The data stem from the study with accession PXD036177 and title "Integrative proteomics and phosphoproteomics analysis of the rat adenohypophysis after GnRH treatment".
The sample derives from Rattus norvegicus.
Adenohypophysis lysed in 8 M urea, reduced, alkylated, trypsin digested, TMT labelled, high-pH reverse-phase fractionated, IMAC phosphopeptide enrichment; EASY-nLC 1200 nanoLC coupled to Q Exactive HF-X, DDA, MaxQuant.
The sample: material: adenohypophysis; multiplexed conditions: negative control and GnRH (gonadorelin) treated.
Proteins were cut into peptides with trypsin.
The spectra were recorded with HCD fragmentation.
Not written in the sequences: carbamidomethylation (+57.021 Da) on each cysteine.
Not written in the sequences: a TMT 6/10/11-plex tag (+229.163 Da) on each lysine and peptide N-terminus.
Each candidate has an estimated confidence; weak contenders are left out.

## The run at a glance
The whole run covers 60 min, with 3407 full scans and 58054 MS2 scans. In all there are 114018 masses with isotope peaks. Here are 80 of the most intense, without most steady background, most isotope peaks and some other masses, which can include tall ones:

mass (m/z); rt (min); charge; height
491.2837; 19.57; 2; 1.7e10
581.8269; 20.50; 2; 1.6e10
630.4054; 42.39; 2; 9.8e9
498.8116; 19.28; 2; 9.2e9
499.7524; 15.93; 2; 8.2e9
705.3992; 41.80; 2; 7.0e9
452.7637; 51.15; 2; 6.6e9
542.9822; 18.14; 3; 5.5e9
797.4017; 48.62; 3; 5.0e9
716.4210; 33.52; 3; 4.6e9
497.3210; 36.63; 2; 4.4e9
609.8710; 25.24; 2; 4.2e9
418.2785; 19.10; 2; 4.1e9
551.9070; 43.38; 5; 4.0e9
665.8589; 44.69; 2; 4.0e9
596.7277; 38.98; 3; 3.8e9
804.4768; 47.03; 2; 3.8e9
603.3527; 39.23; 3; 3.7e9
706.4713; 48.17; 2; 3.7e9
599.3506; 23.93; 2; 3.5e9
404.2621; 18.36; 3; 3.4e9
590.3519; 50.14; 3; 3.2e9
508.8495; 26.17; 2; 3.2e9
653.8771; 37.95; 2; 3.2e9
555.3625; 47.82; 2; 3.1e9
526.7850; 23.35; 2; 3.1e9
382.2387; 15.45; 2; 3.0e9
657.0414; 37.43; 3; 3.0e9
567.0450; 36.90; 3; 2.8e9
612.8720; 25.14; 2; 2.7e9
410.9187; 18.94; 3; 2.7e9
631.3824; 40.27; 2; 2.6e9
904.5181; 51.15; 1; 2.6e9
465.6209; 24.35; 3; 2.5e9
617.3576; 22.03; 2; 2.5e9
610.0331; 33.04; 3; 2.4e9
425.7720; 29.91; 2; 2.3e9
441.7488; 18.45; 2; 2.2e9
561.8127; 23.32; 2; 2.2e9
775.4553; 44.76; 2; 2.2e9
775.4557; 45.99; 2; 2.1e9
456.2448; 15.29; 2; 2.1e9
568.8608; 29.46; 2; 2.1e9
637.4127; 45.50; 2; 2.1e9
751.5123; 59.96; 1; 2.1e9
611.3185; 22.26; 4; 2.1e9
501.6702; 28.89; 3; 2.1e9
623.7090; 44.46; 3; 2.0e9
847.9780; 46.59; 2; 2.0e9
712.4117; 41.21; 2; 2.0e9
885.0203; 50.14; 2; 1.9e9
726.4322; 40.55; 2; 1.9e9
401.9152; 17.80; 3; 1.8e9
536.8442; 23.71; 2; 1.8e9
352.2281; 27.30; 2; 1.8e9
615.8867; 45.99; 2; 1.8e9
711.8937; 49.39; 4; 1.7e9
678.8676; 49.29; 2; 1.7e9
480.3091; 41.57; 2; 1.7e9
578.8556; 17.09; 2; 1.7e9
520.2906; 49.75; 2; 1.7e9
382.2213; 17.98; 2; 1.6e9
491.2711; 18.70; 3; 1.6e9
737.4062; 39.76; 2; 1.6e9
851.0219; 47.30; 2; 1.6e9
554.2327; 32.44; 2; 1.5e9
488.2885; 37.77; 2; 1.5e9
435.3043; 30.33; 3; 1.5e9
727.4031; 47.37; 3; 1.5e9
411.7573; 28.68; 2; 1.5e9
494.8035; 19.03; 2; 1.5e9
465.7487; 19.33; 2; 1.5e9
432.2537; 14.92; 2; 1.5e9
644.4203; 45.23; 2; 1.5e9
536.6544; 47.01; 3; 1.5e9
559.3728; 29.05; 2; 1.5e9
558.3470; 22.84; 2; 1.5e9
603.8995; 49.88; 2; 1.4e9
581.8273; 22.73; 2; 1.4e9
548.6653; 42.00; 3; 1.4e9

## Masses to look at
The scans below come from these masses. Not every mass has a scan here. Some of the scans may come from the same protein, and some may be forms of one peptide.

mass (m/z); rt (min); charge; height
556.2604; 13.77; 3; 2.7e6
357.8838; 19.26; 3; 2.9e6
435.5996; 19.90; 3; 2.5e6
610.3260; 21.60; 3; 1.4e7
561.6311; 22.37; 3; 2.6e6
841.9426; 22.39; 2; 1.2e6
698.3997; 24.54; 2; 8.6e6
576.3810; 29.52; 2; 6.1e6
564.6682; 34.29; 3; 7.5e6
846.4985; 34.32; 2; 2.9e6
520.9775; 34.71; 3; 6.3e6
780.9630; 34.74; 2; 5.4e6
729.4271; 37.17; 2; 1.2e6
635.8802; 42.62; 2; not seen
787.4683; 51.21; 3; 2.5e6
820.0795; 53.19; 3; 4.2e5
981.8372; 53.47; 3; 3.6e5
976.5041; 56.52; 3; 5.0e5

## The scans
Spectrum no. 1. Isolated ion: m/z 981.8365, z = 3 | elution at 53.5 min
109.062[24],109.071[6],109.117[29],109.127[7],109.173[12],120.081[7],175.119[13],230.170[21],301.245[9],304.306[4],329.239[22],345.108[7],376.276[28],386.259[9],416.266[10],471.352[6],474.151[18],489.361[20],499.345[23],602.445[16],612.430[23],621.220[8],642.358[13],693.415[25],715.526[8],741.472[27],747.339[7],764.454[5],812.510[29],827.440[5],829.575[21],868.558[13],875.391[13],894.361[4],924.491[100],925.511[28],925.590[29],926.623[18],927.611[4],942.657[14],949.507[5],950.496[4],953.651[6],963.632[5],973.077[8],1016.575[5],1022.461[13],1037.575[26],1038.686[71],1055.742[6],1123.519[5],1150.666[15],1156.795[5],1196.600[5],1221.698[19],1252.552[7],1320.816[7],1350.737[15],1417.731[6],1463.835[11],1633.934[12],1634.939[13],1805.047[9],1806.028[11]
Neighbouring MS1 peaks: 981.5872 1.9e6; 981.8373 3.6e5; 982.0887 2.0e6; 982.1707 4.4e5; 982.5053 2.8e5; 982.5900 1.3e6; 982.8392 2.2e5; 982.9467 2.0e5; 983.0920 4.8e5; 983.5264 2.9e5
Explained peaks: y1 +K at 376.28; y2 +L at 489.36; y3 +L at 602.45; y4 +L at 715.53; y5 +N at 829.58; y6 +I at 942.66; y7 +L at 1055.74; y8 +T at 1156.80; b5 at 747.34; b7 +GA at 875.39; b8 +F at 1022.46; b9 +T at 1123.52; b10 +E at 1252.55; y2-H2O at 471.35; imm(F) at 120.08; intact tag at 230.17
Ranked matches: {"GESEDGAFTECNNM[Oxidation]TLINLLLK": 0.99}
Probably mixed in: VGLLEALLPGQPEAVAR, charge 2, m/z 981.59; its peaks: y1 at 175.12; b2 at 386.26; y4 at 416.27; b3 at 499.35; b4 at 612.43; y6 at 642.36; b5 at 741.47; b6 at 812.51; y8 at 827.44; y9 at 924.49; b7 at 925.59; y10 at 1037.58; y11 at 1150.67; y12 at 1221.70; b11 at 1320.82; y13 at 1350.74; y16 at 1633.93

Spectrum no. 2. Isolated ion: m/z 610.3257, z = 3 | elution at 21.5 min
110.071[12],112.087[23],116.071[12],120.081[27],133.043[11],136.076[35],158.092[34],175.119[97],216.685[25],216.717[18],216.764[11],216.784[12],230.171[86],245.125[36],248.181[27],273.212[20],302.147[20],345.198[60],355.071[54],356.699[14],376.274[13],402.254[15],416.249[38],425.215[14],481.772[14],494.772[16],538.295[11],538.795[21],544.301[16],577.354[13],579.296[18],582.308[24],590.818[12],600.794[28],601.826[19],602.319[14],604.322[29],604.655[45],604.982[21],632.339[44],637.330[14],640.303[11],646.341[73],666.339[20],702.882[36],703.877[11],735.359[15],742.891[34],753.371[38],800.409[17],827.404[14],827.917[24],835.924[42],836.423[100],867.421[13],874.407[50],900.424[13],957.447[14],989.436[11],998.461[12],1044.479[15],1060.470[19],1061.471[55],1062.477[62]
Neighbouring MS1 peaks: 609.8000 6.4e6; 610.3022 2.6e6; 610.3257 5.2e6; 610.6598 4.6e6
Explained peaks: y1 +R at 175.12; y3 +YS at 425.22; y4 +I at 538.30; y7 +NSQ at 867.42; y8 +M at 998.46; y10++ +KE at 742.89; b1 +D at 345.20; b3++ +KE at 416.25; b4++ +M at 481.77; b5++ +N at 538.80; b6++ +S at 582.31; b7++ +Q at 646.34; b8++ +I at 702.88; b10++ +YS at 827.92; y1-NH3 at 158.09; y2-NH3 at 245.13; b7-H2O++ at 637.33; parent-H2O+++ at 604.32; parent-NH3+++ at 604.66; imm(R-NH3) at 112.09; imm(Y) at 136.08; intact tag at 230.17
Ranked matches: {"DKEMNSQIYSR": 0.99}
Probably mixed in: DAYSSFGSR, charge 2, m/z 609.80; its peaks: b3 at 579.30; y6 at 640.30; y8 at 874.41; b6 at 900.42; b7 at 957.45; b8 at 1044.48

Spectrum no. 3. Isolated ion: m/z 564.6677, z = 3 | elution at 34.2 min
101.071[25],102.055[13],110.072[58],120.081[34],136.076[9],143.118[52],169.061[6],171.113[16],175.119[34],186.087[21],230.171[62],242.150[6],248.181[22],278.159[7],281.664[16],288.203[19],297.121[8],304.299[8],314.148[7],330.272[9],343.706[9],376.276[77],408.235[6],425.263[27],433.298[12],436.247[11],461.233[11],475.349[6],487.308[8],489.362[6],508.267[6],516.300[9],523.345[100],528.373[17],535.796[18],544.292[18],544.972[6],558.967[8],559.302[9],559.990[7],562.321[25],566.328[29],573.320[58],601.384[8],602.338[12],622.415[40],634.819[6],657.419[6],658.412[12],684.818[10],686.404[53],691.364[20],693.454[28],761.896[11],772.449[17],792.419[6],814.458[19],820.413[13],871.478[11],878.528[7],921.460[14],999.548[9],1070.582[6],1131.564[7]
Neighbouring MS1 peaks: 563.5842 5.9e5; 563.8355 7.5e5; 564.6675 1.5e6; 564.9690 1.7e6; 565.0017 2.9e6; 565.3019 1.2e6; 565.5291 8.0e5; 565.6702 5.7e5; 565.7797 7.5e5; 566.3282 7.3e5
Explained peaks: y1 +K at 376.28; y2 +F at 523.35; y3 +V at 622.42; y4 +A at 693.45; y6 +GQ at 878.53; b3 +QGT at 516.30; b4 +G at 573.32; b5 +L at 686.40; b6 +Q at 814.46; b7 +G at 871.48; b8 +Q at 999.55; b9 +A at 1070.58; a5 at 658.41; QGQ internal at 314.15; imm(Q) at 101.07; imm(F) at 120.08; intact tag at 230.17
Ranked matches: {"QGTGLQGQAVFK": 0.99}

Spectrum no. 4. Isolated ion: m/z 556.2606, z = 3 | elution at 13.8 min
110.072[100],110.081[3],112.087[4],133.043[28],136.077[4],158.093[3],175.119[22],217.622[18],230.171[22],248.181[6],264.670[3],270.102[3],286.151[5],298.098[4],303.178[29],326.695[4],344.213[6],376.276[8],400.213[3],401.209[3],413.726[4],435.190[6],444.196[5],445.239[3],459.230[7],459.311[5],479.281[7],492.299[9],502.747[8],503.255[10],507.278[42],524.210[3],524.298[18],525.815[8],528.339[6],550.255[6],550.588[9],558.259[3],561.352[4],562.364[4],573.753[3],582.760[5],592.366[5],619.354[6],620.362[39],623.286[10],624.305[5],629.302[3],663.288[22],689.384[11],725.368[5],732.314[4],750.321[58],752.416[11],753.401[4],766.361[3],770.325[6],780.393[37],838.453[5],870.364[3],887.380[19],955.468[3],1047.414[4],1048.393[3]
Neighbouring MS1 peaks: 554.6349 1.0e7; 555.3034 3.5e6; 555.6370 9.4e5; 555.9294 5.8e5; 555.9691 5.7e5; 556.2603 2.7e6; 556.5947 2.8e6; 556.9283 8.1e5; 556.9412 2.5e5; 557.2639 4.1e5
Explained peaks: y1 +R at 175.12; y2 +Q at 303.18; y4 +AE at 503.26; y5 +C at 663.29; y6 +S at 750.32; y7 +H at 887.38; y7++ at 444.20; y8 +C at 1047.41; y8++ at 524.21; b2 +GG at 344.21; b3 +Y at 507.28; b4 +L at 620.36; b5 +C at 780.39; b6++ +H at 459.23; b7++ +S at 502.75; b8++ +C at 582.76; y1-NH3 at 158.09; y2-NH3 at 286.15; y6-H2O at 732.31; y7-H2O++ at 435.19; b8-H2O++ at 573.75; a3 at 479.28; a4 at 592.37; parent-H2O+++ at 550.26; parent-NH3+++ at 550.59; CH-CO internal at 270.10; CH internal at 298.10; imm(H) at 110.07; imm(R-NH3) at 112.09; imm(C(cam)) at 133.04; imm(Y) at 136.08; intact tag at 230.17
Ranked matches: {"GGYLCHSCAEQR": 0.99}

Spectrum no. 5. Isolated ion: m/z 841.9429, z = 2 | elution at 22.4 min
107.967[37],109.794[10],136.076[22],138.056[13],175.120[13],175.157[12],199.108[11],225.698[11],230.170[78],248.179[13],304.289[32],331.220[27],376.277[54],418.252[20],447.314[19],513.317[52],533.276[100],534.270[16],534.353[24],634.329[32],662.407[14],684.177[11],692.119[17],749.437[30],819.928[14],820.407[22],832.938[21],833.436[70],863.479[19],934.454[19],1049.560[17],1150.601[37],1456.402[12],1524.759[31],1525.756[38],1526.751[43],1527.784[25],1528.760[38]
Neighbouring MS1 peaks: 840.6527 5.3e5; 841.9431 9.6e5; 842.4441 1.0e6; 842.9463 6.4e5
Explained peaks: y1 +K at 376.28; y2 +A at 447.31; y3 +S at 534.35; y4 +Q at 662.41; y5 +S at 749.44; y6 +N at 863.48; y7 +W at 1049.56; y8 +T at 1150.60; b1 +T at 331.22; b2 +S at 418.25; b3 +D at 533.28; b4 +T at 634.33; b5 +W at 820.41; b6 +N at 934.45; parent-H2O++ at 832.94; parent-NH3++ at 833.44; intact tag at 230.17
Ranked matches: {"TSDTWNSQSAK": 0.99}

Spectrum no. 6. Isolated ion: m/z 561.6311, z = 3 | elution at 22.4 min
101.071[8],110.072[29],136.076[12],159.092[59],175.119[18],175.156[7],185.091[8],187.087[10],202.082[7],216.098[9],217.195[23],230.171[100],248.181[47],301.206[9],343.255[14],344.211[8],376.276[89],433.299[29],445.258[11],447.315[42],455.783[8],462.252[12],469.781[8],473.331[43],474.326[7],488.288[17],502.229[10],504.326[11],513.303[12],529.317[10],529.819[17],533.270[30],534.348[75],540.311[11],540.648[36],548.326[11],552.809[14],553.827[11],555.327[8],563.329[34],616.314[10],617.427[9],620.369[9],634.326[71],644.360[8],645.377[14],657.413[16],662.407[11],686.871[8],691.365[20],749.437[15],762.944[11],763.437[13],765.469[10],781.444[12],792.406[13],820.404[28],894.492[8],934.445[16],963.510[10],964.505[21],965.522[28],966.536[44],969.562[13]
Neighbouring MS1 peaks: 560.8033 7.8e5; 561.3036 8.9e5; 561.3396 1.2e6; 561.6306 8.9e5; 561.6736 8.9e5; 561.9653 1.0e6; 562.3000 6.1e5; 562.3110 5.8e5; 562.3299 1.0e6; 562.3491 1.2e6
The same neutral mass as scan 5, in a different charge state and at about the same time. Shared peaks include scan 5's b4, b5, b6, y1, y2, y3, y4 and y5.
Explained peaks: y1 +K at 376.28; y2 +A at 447.32; y3 +S at 534.35; y4 +Q at 662.41; y5 +S at 749.44; b3 +TSD at 533.27; b4 +T at 634.33; b5 +W at 820.40; b6 +N at 934.45; y4-NH3 at 645.38; b4-H2O at 616.31; a5 at 792.41; imm(Q) at 101.07; imm(W) at 159.09; intact tag at 230.17
Ranked matches: {"TSDTWNSQSAK": 0.99}

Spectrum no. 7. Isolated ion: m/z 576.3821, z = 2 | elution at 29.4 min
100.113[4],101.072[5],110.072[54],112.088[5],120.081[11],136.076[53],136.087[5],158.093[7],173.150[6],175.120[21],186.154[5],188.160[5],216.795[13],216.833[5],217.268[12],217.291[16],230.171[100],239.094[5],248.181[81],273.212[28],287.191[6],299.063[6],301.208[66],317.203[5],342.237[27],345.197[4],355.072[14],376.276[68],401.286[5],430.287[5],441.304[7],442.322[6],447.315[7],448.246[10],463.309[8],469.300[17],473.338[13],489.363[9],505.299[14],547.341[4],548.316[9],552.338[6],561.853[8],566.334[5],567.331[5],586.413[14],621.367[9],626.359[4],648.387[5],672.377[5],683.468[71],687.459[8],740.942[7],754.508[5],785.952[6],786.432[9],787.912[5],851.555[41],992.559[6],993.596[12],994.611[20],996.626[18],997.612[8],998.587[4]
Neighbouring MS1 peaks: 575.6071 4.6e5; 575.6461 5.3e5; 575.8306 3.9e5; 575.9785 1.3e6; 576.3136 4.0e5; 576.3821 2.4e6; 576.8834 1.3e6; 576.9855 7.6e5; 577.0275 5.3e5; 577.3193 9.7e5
Explained peaks: y1 +K at 376.28; y2 +L at 489.36; y3 +P at 586.41; y4 +P at 683.47; y4++ at 342.24; y5 +A at 754.51; y6 +P at 851.56; b1 +A at 301.21; b3 +PA at 469.30; a1 at 273.21; a3 at 441.30; intact tag at 230.17
Ranked matches: {"APAPPLK": 0.99}

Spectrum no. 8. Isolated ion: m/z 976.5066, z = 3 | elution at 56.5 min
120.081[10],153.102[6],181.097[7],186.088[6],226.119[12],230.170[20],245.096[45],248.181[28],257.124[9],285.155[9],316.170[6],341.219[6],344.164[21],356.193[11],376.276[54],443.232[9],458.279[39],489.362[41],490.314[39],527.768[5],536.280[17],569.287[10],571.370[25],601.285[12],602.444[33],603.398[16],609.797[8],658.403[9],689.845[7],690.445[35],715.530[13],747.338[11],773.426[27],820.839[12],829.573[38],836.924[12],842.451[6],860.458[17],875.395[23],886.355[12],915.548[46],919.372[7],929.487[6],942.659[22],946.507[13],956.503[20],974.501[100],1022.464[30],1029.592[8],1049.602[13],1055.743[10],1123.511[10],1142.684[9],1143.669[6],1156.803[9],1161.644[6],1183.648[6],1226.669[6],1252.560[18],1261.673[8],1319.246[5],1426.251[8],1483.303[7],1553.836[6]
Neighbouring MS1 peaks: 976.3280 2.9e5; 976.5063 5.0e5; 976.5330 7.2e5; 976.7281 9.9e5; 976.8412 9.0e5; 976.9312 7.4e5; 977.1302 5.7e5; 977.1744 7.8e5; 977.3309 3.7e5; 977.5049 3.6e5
Relative to scan 1, this peptide measures about 15.99 Da lighter. The peaks in common include scan 1's y1, y2, y3, y4, y5, y6, y7 and y8.
Explained peaks: y1 +K at 376.28; y2 +L at 489.36; y3 +L at 602.44; y4 +L at 715.53; y5 +N at 829.57; y6 +I at 942.66; y7 +L at 1055.74; y8 +T at 1156.80; b5 at 747.34; b7 +GA at 875.40; b8 +F at 1022.46; b9 +T at 1123.51; b10 +E at 1252.56; LIN internal at 341.22; imm(F) at 120.08; intact tag at 230.17
Ranked matches: {"GESEDGAFTECNNMTLINLLLK": 0.99}

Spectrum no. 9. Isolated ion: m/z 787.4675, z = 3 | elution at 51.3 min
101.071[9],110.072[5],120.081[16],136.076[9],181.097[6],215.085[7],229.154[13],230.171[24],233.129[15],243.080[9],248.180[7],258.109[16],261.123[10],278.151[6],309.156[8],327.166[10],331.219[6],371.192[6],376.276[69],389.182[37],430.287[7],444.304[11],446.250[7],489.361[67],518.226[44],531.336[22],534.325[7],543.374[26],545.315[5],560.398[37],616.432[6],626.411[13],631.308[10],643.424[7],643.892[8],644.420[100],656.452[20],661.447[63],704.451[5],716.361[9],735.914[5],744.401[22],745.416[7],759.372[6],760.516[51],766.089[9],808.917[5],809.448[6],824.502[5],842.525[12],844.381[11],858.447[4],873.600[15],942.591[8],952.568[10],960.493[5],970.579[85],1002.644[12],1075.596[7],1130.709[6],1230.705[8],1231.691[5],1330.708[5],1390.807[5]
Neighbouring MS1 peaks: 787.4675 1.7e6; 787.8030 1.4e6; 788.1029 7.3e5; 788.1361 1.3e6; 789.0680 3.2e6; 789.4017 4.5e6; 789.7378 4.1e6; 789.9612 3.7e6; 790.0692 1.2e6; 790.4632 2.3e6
Explained peaks: y1 +K at 376.28; y2 +L at 489.36; y3 +A at 560.40; y4 +T at 661.45; y5 +V at 760.52; y6 +I at 873.60; y7 +E at 1002.64; y8 +Q at 1130.71; y10 +PY at 1390.81; b1 +T at 331.22; b2 +V at 430.29; b3 +T at 531.34; b4 +I at 644.42; b6 +PT at 842.53; b7 +Q at 970.58; b9 +PY at 1230.71; y3-NH3 at 543.37; b4-H2O at 626.41; b6-H2O at 824.50; b7-H2O at 952.57; a7 at 942.59; PY-CO internal at 233.13; QE internal at 258.11; PY internal at 261.12; PTQ-H2O internal at 309.16; PTQ internal at 327.17; QEI internal at 371.19; QPY internal at 389.18; PYQE internal at 518.23; PYQEI internal at 631.31; imm(Q) at 101.07; imm(Y) at 136.08; intact tag at 230.17
Ranked matches: {"TVTIPTQPYQEIVTALK": 0.99}

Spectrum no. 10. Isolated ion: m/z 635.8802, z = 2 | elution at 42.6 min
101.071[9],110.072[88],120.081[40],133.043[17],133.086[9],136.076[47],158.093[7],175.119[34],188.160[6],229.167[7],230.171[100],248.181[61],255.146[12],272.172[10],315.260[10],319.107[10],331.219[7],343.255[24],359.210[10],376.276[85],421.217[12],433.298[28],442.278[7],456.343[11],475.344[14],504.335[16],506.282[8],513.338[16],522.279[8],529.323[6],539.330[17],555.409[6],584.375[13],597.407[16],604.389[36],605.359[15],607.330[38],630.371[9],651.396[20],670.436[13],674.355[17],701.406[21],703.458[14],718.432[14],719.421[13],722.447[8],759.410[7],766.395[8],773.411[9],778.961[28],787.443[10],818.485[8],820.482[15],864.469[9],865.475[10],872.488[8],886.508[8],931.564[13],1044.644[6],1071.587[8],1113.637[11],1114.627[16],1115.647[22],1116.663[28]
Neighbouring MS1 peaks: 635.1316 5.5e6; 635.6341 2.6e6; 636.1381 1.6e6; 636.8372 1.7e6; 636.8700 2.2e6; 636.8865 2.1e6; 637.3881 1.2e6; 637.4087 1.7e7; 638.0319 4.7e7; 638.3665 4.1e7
Explained peaks: y1 +R at 175.12; y2 +P at 272.17; y5 +LVL at 597.41; b1 +T at 331.22; b4 +VED at 674.36; b5 +L at 787.44; b6 +V at 886.51; y1-NH3 at 158.09; y2-NH3 at 255.15; intact tag at 230.17
Ranked matches: {"TVEDLVLPR": 0.90}
Probably mixed in: GLETAYCIDSMGK, charge 3, m/z 634.99; its peaks: y1 at 376.28; y2 at 433.30; b3 at 529.32; b4 at 630.37; b5 at 701.41; y5 at 766.40; b6 at 864.47

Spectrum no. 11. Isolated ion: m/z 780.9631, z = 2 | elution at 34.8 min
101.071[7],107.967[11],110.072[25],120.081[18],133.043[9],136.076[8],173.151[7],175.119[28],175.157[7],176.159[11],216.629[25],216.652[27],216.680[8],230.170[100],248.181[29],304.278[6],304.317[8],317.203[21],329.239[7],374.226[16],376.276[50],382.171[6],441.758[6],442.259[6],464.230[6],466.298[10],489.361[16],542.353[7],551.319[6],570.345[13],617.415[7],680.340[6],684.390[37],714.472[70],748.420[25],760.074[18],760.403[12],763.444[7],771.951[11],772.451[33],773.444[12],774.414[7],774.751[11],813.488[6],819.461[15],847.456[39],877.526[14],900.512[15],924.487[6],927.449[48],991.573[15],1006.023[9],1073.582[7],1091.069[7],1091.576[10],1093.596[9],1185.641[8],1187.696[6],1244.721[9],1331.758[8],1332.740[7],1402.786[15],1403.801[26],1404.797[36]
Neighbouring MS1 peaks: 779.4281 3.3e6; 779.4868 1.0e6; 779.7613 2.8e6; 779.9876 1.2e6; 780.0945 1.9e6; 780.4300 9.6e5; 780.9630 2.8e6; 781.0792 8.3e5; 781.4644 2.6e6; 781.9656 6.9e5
Explained peaks: y1 +K at 376.28; y2 +L at 489.36; y3 +Q at 617.42; y4 +P at 714.47; y5 +Y at 877.53; y6 +N at 991.57; y8 +PV at 1187.70; y9 +G at 1244.72; b1 +S at 317.20; b2 +G at 374.23; b4 +PV at 570.35; b5 +N at 684.39; b6 +Y at 847.46; b9 +PQL at 1185.64; a4 at 542.35; a6 at 819.46; parent-H2O++ at 771.95; parent-NH3++ at 772.45; imm(Q) at 101.07; imm(Y) at 136.08; intact tag at 230.17
Ranked matches: {"SGPVNYPQLK": 0.99}

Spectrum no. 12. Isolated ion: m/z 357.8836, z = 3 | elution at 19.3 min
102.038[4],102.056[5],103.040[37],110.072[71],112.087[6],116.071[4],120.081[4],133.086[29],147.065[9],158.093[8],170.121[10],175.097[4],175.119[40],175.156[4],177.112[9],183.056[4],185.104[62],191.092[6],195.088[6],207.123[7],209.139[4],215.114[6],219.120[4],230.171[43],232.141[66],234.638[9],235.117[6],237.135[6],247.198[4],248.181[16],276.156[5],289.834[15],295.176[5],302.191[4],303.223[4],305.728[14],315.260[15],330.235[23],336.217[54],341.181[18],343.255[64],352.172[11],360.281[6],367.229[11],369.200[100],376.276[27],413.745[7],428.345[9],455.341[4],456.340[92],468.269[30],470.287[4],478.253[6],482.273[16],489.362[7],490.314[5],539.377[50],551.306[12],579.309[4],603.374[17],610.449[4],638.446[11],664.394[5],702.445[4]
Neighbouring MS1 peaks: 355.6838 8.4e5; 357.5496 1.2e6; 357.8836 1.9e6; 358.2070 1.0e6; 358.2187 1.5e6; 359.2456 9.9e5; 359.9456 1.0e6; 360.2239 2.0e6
Explained peaks: y1 +R at 175.12; y2 +G at 232.14; y3 +H at 369.20; y3++ at 185.10; y4 +V at 468.27; y4++ at 234.64; b1 +L at 343.26; b2 +L at 456.34; b3 +M[Oxidation] at 603.37; b4 +V at 702.45; y1-NH3 at 158.09; y2-NH3 at 215.11; y3-NH3 at 352.17; y5-CH4SO at 551.31; y6-CH4SO at 664.39; b3-CH4SO at 539.38; b4-CH4SO at 638.45; a1 at 315.26; a2 at 428.35; parent-CH4SO+++ at 336.22; HG internal at 195.09; VH-CO internal at 209.14; VH internal at 237.14; imm(H) at 110.07; imm(R-NH3) at 112.09; intact tag at 230.17
Ranked matches: {"LLM[Oxidation]VHGR via the M+1 peak": 0.99}

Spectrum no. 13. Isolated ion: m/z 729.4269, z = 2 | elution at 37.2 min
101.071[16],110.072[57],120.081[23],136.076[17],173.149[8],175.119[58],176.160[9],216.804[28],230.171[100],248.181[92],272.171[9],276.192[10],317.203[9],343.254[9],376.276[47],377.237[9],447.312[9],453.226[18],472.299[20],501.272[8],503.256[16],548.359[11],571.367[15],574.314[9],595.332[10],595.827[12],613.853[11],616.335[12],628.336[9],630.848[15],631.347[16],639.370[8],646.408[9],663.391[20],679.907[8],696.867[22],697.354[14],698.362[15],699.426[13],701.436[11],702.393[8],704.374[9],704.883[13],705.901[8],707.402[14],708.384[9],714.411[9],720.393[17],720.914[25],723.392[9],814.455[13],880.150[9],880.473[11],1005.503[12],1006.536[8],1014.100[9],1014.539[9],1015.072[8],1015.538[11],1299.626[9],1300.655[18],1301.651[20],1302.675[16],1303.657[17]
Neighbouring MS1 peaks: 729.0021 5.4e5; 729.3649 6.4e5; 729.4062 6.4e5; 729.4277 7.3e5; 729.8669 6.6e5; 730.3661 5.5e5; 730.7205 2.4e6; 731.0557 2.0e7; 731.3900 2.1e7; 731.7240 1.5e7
Explained peaks: y1 +R at 175.12; b1 +S at 317.20; parent-NH3++ at 720.91; imm(Q) at 101.07; imm(H) at 110.07; imm(F) at 120.08; intact tag at 230.17
Ranked matches: {"SAALSQFVIHR": 0.60}

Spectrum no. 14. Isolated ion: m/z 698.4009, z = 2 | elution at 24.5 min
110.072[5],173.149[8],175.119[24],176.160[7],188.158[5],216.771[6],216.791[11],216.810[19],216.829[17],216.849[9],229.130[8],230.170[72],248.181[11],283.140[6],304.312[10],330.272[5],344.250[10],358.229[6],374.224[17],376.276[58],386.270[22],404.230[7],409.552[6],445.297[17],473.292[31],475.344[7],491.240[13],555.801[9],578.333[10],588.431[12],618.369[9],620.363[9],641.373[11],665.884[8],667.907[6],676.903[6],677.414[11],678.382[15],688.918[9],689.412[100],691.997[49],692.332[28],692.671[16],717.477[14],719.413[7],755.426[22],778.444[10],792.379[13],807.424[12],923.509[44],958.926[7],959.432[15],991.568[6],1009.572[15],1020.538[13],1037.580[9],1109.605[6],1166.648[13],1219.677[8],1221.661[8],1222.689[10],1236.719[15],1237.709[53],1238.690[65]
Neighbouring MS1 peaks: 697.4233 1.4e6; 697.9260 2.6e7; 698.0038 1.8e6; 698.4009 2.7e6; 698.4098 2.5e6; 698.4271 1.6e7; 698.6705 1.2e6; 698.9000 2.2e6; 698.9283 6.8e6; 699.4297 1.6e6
Explained peaks: y1 +R at 175.12; y10 at 923.51; y12 +SV at 1109.61; b2 +GS at 374.22; b3 +V at 473.29; b6 +PAN at 755.43; y2-NH3 at 229.13; b10-NH3 at 1020.54; a3 at 445.30; intact tag at 230.17
Ranked matches: {"GSVPANPGAGLAR": 0.99}
Probably mixed in: RYEEIVK, charge 2, m/z 697.93; its peaks: y1 at 376.28; y2 at 475.34; y3 at 588.43; b3 at 678.38; b4 at 807.42; y6 at 1009.57

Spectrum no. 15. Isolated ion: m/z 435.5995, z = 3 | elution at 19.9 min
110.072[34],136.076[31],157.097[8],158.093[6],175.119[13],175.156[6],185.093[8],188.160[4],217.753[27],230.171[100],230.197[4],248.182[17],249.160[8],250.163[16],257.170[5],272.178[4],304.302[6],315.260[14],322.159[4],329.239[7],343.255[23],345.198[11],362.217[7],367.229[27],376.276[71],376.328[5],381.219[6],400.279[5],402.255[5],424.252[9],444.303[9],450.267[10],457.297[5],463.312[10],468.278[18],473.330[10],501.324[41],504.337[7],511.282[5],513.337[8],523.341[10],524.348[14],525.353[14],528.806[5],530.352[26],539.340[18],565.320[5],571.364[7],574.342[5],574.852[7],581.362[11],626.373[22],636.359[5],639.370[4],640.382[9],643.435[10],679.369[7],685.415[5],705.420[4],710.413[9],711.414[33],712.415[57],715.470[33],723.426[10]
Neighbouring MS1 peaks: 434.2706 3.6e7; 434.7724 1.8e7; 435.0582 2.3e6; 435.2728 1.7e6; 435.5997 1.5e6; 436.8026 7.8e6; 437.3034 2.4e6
Explained peaks: y1 +K at 376.28; y2 +Y at 539.34; y3 +S at 626.37; y4 +P at 723.43; y4++ at 362.22; b1 +H at 367.23; b2 +T at 468.28; b3 +L at 581.36; y4-H2O at 705.42; b2-H2O at 450.27; imm(H) at 110.07; imm(Y) at 136.08; intact tag at 230.17
Ranked matches: {"HTLPSYK via the M+1 peak": 0.99}

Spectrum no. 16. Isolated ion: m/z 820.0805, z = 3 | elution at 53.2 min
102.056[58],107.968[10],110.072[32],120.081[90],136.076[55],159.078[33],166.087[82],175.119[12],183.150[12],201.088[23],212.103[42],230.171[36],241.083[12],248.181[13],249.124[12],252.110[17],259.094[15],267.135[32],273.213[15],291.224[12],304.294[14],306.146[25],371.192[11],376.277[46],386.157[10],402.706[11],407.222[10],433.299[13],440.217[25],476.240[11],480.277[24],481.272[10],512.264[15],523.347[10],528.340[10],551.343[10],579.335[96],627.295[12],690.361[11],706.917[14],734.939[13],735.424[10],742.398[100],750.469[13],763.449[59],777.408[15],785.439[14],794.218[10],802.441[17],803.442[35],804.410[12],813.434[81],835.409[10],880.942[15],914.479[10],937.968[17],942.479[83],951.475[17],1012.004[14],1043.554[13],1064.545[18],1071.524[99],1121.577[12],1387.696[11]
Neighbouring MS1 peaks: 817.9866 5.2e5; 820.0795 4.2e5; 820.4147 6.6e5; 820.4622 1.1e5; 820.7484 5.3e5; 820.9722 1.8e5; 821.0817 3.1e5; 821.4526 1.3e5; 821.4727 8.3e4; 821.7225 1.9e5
Explained peaks: y1 +F at 166.09; y2 +T at 267.14; y7 at 835.41; y12 at 1387.70; b3 +SYV at 579.34; b4 +Y at 742.40; b5 +A at 813.43; b6 +E at 942.48; b7 +E at 1071.52; b13++ at 880.94; b14++ +N at 937.97; y2-H2O at 249.12; y3-H2O at 306.15; a3 at 551.34; a5 at 785.44; a6 at 914.48; GT internal at 159.08; AE internal at 201.09; PN internal at 212.10; EE-H2O internal at 241.08; HN internal at 252.11; EE internal at 259.09; PNID internal at 440.22; IHNF internal at 512.26; PNIDIH internal at 690.36; imm(E) at 102.06; imm(H) at 110.07; imm(F) at 120.08; imm(Y) at 136.08; intact tag at 230.17
Ranked matches: {"SYVYAEEPNIDIHNFLGTF": 0.99}

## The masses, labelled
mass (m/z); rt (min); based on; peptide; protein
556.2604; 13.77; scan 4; GGYLCHSCAEQR; Fbh1
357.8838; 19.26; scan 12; LLM[Oxidation]VHGR via the M+1 peak; Atp9a
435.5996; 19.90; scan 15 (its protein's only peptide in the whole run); HTLPSYK via the M+1 peak; Pdzd8 (rests on one peptide)
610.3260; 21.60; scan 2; DKEMNSQIYSR; Atp9a
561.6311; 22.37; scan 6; TSDTWNSQSAK; Wapl
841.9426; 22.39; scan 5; TSDTWNSQSAK; Wapl
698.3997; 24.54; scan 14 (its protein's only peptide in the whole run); GSVPANPGAGLAR; Fam185a (rests on one peptide)
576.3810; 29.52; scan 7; APAPPLK; Wapl
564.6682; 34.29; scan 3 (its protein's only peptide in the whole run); QGTGLQGQAVFK; Leo1 (rests on one peptide)
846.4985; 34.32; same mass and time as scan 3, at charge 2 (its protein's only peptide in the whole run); QGTGLQGQAVFK; Leo1 (rests on one peptide)
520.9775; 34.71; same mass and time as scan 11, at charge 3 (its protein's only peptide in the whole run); SGPVNYPQLK; Cd74 (rests on one peptide)
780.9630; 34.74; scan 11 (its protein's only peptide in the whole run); SGPVNYPQLK; Cd74 (rests on one peptide)
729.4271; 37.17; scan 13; SAALSQFVIHR (uncertain); Atp9a, if the peptide is right
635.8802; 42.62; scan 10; TVEDLVLPR; Fbh1
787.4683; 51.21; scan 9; TVTIPTQPYQEIVTALK; Wapl
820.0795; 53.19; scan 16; SYVYAEEPNIDIHNFLGTF; Atp9a
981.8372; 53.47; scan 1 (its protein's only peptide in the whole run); GESEDGAFTECNNM[Oxidation]TLINLLLK; Dpagt1 (rests on one peptide)
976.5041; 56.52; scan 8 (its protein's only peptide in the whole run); GESEDGAFTECNNMTLINLLLK; Dpagt1 (rests on one peptide)

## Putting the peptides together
- Scans 2, 12 and 16: 3 peptides of Phospholipid-transporting ATPase (Atp9a, A0A8I6GI47). These scans cover residues 189-199, 279-297 and 885-891 of its 1105 residues. Scan 13 may belong here too.
- Scans 4 and 10: 2 peptides of F-box DNA helicase 1 (Fbh1, A6JLR6). These scans cover residues 994-1005 and 1025-1033 of its 1042 residues.
- Scans 5, 6, 7 and 9: 3 peptides of Wings apart-like protein homolog (Wapl, D4ADT3). These scans cover residues 211-221, 606-612 and 616-632 of its 1198 residues.